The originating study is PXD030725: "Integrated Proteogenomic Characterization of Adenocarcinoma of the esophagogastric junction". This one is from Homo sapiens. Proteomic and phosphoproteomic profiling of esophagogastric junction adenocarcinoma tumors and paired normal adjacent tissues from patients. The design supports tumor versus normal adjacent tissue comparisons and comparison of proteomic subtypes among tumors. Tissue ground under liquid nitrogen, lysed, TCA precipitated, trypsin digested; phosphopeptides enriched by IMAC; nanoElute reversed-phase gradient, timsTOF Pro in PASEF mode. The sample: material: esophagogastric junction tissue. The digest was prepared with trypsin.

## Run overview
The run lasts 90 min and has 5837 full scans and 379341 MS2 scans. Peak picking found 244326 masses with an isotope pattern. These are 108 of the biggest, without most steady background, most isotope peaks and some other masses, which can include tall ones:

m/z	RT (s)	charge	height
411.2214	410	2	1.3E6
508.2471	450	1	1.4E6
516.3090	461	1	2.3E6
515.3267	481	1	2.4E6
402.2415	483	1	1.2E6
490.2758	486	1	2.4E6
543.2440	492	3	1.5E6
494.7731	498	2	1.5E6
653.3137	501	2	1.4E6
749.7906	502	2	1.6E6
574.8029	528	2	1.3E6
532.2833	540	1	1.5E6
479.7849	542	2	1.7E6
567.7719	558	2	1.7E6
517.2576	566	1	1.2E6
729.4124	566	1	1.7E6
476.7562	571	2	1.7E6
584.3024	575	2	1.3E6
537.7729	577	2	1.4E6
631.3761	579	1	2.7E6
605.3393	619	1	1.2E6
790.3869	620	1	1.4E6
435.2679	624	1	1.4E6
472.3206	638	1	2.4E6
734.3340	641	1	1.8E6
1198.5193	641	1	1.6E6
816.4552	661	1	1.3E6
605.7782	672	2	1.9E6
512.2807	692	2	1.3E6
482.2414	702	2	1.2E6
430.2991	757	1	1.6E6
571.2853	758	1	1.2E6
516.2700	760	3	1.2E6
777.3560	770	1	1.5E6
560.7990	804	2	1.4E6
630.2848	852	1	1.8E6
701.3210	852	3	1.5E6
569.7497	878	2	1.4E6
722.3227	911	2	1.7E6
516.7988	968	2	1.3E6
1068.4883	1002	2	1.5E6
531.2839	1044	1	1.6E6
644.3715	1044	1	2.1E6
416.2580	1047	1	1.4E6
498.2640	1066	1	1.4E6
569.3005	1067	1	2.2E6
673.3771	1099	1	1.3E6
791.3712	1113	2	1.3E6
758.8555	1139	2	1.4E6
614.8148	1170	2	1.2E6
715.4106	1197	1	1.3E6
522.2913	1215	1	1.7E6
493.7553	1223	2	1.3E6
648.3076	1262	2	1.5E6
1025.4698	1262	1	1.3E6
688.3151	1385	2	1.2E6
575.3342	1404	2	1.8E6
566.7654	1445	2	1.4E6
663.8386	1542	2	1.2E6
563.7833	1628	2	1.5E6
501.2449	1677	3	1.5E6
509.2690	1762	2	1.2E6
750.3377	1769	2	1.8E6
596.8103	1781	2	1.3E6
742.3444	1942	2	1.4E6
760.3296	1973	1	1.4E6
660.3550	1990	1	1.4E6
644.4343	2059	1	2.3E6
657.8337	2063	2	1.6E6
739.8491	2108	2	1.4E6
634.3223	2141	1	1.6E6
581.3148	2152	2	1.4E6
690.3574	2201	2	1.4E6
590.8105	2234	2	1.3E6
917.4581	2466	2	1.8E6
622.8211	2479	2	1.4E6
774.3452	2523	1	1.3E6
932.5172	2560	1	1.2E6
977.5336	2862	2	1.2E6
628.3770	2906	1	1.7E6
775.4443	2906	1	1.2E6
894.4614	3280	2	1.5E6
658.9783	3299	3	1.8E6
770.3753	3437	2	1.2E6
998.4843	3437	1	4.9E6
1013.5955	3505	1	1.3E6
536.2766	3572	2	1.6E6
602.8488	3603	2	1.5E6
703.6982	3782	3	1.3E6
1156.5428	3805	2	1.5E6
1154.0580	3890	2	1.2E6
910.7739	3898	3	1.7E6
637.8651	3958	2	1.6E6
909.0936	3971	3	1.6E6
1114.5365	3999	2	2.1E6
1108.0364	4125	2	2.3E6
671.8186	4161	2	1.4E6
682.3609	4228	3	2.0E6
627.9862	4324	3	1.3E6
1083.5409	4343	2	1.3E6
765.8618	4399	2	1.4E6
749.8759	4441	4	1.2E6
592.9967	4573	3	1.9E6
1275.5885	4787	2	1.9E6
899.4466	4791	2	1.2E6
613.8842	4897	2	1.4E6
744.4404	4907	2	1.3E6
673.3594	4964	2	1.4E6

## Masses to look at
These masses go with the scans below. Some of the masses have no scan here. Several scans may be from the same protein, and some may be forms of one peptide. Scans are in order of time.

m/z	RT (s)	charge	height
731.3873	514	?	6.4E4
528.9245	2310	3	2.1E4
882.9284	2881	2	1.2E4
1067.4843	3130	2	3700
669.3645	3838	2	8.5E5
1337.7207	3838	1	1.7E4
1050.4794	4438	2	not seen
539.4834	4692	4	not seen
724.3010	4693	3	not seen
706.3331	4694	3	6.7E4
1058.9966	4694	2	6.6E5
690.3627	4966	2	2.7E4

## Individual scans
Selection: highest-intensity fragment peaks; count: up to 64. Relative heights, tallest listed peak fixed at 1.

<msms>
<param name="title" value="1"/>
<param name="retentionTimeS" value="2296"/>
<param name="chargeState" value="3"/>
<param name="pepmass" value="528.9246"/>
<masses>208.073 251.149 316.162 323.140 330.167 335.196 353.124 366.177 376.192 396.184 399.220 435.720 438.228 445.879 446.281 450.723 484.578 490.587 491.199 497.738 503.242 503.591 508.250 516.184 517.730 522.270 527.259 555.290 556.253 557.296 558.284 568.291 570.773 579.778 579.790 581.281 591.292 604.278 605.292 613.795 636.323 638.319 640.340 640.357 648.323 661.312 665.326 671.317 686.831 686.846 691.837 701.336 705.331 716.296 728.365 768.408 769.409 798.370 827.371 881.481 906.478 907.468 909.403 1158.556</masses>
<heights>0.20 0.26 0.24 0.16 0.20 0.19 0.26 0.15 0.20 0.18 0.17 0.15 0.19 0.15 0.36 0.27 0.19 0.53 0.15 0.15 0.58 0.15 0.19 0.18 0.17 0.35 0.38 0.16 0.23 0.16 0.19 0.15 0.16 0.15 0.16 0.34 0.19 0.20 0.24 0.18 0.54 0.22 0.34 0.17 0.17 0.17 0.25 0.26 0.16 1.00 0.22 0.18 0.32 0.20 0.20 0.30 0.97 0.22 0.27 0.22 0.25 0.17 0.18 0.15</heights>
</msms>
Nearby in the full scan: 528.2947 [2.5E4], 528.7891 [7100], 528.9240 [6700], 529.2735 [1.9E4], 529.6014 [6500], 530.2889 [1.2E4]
Interpretation: DPTLDHHWHLWK
Estimated probability: 99%
From: Cathepsin S (CTSS, P25774)
Explained peaks: y3 at 446.281, y5 at 769.409, y6 at 906.478, y7++ at 522.270, y8 at 1158.556, y8++ at 579.778, y9++ at 636.323, y10++ at 686.846, y11+++ at 490.587, y2-NH3 at 316.162, y8-H2O++ at 570.773, internal-TLD at 330.167, internal-LDH at 366.177, internal-PTLDHH at 701.336
Likely also present: FLHEIQLNC(+57.02)AVNK (3+), giving b4 at 527.259, y5 at 591.292, b5 at 640.340, y6 at 705.331, b7 at 881.481

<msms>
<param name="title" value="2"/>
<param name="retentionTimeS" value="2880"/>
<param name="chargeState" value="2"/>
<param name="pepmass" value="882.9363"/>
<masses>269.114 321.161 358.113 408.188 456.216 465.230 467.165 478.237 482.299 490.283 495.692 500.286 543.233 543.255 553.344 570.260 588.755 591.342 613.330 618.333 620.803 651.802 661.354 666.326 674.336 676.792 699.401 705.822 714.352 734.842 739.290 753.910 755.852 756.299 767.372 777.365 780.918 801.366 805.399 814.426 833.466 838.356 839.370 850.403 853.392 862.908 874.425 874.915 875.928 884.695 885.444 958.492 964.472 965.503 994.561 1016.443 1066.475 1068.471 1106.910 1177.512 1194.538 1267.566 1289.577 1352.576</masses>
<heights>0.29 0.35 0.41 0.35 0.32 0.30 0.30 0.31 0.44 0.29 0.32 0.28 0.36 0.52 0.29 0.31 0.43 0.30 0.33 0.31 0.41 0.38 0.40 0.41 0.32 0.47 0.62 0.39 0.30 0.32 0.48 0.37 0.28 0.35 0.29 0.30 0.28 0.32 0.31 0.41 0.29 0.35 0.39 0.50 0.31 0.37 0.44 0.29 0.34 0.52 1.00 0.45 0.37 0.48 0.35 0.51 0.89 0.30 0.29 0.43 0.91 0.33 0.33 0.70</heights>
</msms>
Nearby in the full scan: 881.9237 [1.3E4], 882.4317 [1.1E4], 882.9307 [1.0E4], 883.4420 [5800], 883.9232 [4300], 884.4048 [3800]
Interpretation: LVSLSAQN(+0.98)LVDC(+57.02)STEK
Estimated probability: 80%
From: Cathepsin S (CTSS, P25774), if the peptide is right
Explained peaks: y6 at 739.290, y7 at 838.356, y9 at 1066.475, y10 at 1194.538, y12 at 1352.576, y12++ at 676.792, b7 at 699.401, b8 at 814.426, y10-NH3 at 1177.512, y10-H2O++ at 588.755, b5-H2O at 482.299, b6-H2O at 553.344, p-NH3++ at 874.425

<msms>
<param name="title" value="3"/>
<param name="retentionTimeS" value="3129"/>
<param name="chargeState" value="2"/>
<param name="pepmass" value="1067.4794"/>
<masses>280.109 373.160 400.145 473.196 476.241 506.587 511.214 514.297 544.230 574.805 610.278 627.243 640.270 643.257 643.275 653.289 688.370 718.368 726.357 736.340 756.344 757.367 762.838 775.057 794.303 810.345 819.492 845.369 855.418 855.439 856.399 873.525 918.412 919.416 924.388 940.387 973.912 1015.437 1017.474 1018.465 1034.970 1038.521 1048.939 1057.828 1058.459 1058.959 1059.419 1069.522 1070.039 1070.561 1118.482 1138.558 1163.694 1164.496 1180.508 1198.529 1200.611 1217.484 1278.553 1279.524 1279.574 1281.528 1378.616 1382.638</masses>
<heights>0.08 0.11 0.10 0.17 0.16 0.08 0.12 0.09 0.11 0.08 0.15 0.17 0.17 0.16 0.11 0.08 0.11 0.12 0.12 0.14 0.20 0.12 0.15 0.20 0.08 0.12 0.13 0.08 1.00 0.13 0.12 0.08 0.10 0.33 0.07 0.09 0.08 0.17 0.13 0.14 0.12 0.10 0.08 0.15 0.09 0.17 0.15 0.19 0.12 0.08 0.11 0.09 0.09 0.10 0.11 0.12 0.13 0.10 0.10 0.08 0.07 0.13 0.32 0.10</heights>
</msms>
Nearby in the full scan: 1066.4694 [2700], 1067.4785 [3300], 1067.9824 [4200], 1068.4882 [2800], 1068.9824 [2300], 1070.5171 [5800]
Interpretation: DQQEAALVDM(+15.99)VN(+0.98)DGVEDLR
Estimated probability: 30%
From: Glutathione S-transferase P (GSTP1, P09211), if the peptide is right
Explained peaks: y6 at 688.370, y8 at 918.412, y9 at 1017.474, y11 at 1279.524, y11++ at 640.270, y12 at 1378.616, b6 at 643.275, b7 at 756.344, b8 at 855.418, b11-H2O at 1198.529, p-H2O++ at 1058.459, p-NH3++ at 1058.959

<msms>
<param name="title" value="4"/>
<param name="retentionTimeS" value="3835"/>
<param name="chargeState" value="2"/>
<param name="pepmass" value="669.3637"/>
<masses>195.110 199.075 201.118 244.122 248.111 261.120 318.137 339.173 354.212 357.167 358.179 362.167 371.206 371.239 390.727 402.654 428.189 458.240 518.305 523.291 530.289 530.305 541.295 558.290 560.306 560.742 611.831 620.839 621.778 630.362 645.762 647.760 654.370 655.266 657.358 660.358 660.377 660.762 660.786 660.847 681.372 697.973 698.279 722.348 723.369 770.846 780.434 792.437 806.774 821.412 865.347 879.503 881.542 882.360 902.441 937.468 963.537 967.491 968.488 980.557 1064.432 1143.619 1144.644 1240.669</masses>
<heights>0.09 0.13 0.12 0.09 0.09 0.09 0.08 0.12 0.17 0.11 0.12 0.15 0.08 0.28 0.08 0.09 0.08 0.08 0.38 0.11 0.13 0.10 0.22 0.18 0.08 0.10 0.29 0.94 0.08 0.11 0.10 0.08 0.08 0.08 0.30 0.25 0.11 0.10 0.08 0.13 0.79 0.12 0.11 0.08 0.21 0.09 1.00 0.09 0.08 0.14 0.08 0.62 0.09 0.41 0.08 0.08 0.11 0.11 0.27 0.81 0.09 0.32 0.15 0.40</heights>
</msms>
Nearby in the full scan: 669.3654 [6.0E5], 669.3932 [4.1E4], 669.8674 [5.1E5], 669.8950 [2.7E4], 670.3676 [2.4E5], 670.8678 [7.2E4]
Interpretation: PPYTVVYFPVR
Estimated probability: 99%
From: Glutathione S-transferase P (GSTP1, P09211)
Explained peaks: y3 at 371.239, y4 at 518.305, y5 at 681.372, y6 at 780.434, y6++ at 390.727, y7 at 879.503, y8 at 980.557, y9 at 1143.619, y10 at 1240.669, y10++ at 620.839, b2 at 195.110, b3 at 358.179, b5 at 558.290, b6 at 657.358, b8 at 967.491, y3-NH3 at 354.212, y8-NH3 at 963.537, y10-H2O++ at 611.831, p-H2O++ at 660.358, p-NH3++ at 660.847, internal-PYT at 362.167, internal-PYTVV at 560.306, internal-PYTVVY at 723.369

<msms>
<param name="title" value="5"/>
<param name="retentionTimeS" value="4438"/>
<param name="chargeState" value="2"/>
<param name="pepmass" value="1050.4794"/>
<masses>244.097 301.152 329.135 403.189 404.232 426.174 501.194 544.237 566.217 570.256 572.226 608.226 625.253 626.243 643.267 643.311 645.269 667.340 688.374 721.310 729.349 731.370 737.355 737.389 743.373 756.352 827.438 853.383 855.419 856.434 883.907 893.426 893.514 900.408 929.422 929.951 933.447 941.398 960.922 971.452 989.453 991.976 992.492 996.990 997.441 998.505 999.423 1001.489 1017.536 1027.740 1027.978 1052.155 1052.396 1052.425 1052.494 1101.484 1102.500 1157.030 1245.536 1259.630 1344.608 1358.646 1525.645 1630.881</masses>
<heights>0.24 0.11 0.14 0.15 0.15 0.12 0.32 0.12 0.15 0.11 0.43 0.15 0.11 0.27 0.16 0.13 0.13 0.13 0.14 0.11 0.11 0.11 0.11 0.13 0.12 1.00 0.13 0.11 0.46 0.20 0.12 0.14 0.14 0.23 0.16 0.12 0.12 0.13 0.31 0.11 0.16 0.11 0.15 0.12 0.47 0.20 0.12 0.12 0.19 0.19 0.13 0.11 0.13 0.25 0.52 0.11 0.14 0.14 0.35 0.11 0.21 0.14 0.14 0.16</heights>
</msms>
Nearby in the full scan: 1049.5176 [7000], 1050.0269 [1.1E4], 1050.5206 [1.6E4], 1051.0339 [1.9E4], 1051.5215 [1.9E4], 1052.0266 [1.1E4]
Interpretation: DQQEAALVDMVN(-17.03)DGVEDLR
Estimated probability: 70%
From: Glutathione S-transferase P (GSTP1, P09211), if the peptide is right
Explained peaks: y8 at 900.408, y11 at 1245.536, y12 at 1344.608, y13++ at 729.349, b4 at 501.194, b5 at 572.226, b6 at 643.267, b7 at 756.352, b8 at 855.419, b10 at 1101.484, b6-H2O at 625.253, b6-NH3 at 626.243, a5 at 544.237

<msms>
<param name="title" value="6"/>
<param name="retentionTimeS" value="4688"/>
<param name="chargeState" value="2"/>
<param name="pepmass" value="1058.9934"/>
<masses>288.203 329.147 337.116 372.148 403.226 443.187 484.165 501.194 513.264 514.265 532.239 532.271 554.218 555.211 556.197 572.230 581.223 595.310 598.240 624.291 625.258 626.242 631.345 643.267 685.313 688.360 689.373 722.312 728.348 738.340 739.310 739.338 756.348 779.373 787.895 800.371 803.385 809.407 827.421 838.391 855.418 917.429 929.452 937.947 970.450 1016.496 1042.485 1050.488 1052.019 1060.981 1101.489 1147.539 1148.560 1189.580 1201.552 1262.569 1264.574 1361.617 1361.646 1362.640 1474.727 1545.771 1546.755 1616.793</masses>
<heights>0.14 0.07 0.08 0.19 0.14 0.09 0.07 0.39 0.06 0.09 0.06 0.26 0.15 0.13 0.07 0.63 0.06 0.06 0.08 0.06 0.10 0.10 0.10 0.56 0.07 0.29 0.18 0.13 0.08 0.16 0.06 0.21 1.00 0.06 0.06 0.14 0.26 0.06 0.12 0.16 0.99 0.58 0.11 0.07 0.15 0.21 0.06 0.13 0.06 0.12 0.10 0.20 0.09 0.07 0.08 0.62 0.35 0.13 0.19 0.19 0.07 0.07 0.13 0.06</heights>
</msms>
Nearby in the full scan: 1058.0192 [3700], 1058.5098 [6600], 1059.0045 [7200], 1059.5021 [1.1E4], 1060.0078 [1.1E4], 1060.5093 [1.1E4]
Interpretation: DQQEAALVDMVNDGVEDLR
Estimated probability: 99%
From: Glutathione S-transferase P (GSTP1, P09211)
Explained peaks: y2 at 288.203, y3 at 403.226, y4 at 532.271, y5 at 631.345, y6 at 688.360, y7 at 803.385, y8 at 917.429, y9 at 1016.496, y10 at 1147.539, y11 at 1262.569, y12 at 1361.646, y13 at 1474.727, y14 at 1545.771, y15 at 1616.793, b3 at 372.148, b4 at 501.194, b5 at 572.230, b6 at 643.267, b7 at 756.348, b8 at 855.418, b9 at 970.450, b10 at 1101.489, y4-H2O at 514.265, b4-NH3 at 484.165, b5-H2O at 554.218, b5-NH3 at 555.211, b6-H2O at 625.258, b6-NH3 at 626.242, b7-H2O at 738.340, b8-NH3 at 838.391, a8 at 827.421, p-NH3++ at 1050.488, internal-QEA at 329.147, y12 13C at 1362.640

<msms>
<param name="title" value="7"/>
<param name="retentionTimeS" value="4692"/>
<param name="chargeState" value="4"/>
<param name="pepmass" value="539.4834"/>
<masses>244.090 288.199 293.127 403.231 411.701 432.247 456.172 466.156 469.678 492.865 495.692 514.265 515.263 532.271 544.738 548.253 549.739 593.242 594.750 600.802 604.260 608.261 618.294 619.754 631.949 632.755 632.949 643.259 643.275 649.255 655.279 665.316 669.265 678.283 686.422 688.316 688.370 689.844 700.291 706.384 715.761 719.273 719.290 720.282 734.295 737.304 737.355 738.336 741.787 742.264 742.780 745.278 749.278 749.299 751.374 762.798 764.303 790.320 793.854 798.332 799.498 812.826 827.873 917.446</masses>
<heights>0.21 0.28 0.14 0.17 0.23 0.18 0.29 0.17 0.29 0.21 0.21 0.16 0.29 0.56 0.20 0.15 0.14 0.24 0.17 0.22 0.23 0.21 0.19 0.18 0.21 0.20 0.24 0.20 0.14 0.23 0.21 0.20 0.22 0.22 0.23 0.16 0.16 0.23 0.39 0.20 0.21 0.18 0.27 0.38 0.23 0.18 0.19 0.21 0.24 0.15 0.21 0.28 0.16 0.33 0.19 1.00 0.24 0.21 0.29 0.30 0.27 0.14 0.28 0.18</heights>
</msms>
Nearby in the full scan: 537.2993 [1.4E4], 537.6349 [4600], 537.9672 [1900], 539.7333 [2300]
Against scan 6, this peptide measures about 37.93 Da heavier. The peaks in common include scan 6's b6, y2, y3, y4 and y6.
Interpretation: DQQEAALVDMVNDGVEDLR + a calcium ion in place of two protons (+37.947 Da) (site open)
Estimated probability: 90%
From: Glutathione S-transferase P (GSTP1, P09211)
Explained peaks: y2 at 288.199, y3 at 403.231, y4 at 532.271, y6 at 688.370, y10++ at 593.242, y12++ at 700.291, y15++ at 827.873, b2 at 244.090, b6 at 643.275, y4-H2O at 514.265, y8-NH3++ at 469.678, b7-H2O at 738.336

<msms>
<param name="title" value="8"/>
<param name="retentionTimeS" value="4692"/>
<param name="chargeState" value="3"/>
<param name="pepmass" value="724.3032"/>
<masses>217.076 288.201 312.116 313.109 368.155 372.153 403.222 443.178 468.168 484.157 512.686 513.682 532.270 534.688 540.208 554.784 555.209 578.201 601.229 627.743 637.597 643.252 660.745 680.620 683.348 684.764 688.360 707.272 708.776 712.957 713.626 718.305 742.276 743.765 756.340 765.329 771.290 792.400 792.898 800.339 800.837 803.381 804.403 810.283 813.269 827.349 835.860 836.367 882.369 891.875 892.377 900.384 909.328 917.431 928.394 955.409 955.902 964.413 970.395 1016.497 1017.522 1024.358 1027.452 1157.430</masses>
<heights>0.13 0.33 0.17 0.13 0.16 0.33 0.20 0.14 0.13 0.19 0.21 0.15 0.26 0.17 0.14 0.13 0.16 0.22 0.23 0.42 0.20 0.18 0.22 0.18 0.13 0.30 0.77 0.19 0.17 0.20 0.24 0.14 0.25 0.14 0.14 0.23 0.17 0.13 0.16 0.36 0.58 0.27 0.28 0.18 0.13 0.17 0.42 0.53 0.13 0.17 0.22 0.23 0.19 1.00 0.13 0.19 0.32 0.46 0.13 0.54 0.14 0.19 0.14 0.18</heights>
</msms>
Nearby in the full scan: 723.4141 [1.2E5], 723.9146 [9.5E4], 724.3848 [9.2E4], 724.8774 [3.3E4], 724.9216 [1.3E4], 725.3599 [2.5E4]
Compared with scan 7, the neutral mass is about 15.98 Da heavier. Shared peaks include scan 7's y2, y3, y4 and y6. Moved by the same mass, divided by the ion's charge: scan 7's y15++ to 835.860.
Interpretation: DQQEAALVDM(+15.99)VNDGVEDLR and a calcium ion in place of two protons (+37.947 Da), position not fixed by the fragments
Estimated probability: 90%
From: Glutathione S-transferase P (GSTP1, P09211)
Explained peaks: y2 at 288.201, y3 at 403.222, y4 at 532.270, y6 at 688.360, y7 at 803.381, y8 at 917.431, y9 at 1016.497, y14++ at 800.339, y15++ at 835.860, y16++ at 900.384, y17++ at 964.413, b3 at 372.153, b6 at 643.252, b7 at 756.340, y15-NH3++ at 827.349, y16-NH3++ at 891.875, y17-H2O++ at 955.409, y17-NH3++ at 955.902, b4-NH3 at 484.157, b5-NH3 at 555.209, p-H2O+++ at 718.305, y14++ 13C at 800.837, y15++ 13C at 836.367, y16-NH3++ 13C at 892.377

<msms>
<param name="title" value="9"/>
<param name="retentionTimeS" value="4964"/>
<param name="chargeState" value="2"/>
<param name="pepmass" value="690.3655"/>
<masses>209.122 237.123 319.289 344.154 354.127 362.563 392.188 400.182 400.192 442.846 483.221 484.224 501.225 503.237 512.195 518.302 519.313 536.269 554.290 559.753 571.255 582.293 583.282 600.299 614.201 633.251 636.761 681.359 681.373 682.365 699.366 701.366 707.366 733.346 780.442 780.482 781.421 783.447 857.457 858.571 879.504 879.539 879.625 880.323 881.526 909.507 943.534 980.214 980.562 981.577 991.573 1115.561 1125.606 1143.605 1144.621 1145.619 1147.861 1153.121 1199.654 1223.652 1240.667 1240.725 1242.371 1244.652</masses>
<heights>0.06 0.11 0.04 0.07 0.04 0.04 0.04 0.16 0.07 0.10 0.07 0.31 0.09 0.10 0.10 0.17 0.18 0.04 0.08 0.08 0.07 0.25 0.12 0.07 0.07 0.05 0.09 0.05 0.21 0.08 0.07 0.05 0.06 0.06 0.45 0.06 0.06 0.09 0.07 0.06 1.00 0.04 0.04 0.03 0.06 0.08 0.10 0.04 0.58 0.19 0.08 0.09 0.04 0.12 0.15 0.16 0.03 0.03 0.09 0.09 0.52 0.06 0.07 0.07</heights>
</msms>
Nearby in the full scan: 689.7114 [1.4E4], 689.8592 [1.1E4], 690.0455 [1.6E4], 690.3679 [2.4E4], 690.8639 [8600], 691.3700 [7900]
Relative to scan 4, this peptide measures about 42.00 Da heavier. The peaks in common include that scan's y4, y5, y6, y7, y8, y9 and y10. Moved by the same mass: scan 4's b3 to 400.182, b5 to 600.299, b6 to 699.366.
Interpretation: (+42.01)-PPYTVVYFPVR
Estimated probability: 99%
From: Glutathione S-transferase P (GSTP1, P09211)
Explained peaks: y4 at 518.302, y5 at 681.373, y6 at 780.442, y7 at 879.504, y8 at 980.562, y9 at 1143.605, y10 at 1240.667, b2 at 237.123, b3 at 400.182, b4 at 501.225, b5 at 600.299, b6 at 699.366, y9-H2O at 1125.606, y10-NH3 at 1223.652, b4-H2O at 483.221, b5-H2O at 582.293, b6-H2O at 681.359

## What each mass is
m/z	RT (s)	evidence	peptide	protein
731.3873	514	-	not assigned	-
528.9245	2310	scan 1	DPTLDHHWHLWK	CTSS
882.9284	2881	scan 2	LVSLSAQN(+0.98)LVDC(+57.02)STEK (uncertain)	CTSS, if the peptide is right
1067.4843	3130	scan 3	DQQEAALVDM(+15.99)VN(+0.98)DGVEDLR (only a guess)	GSTP1, if the peptide is right
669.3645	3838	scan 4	PPYTVVYFPVR	GSTP1
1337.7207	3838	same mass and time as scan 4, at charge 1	PPYTVVYFPVR	GSTP1
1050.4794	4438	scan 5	DQQEAALVDMVN(-17.03)DGVEDLR (uncertain)	GSTP1, if the peptide is right
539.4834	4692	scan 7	DQQEAALVDMVNDGVEDLR plus a calcium ion in place of two protons (+37.947 Da), site not determined	GSTP1
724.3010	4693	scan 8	DQQEAALVDM(+15.99)VNDGVEDLR + a calcium ion in place of two protons (+37.947 Da) (site open)	GSTP1
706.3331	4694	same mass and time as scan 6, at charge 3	DQQEAALVDMVNDGVEDLR	GSTP1
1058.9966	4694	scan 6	DQQEAALVDMVNDGVEDLR	GSTP1
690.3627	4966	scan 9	(+42.01)-PPYTVVYFPVR	GSTP1

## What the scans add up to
- Scans 4, 6, 7, 8 and 9: 2 peptides of Glutathione S-transferase P (GSTP1, P09211). These scans cover residues 2-12 and 83-101 of its 210 residues. Scans 3 and 5 may belong here too.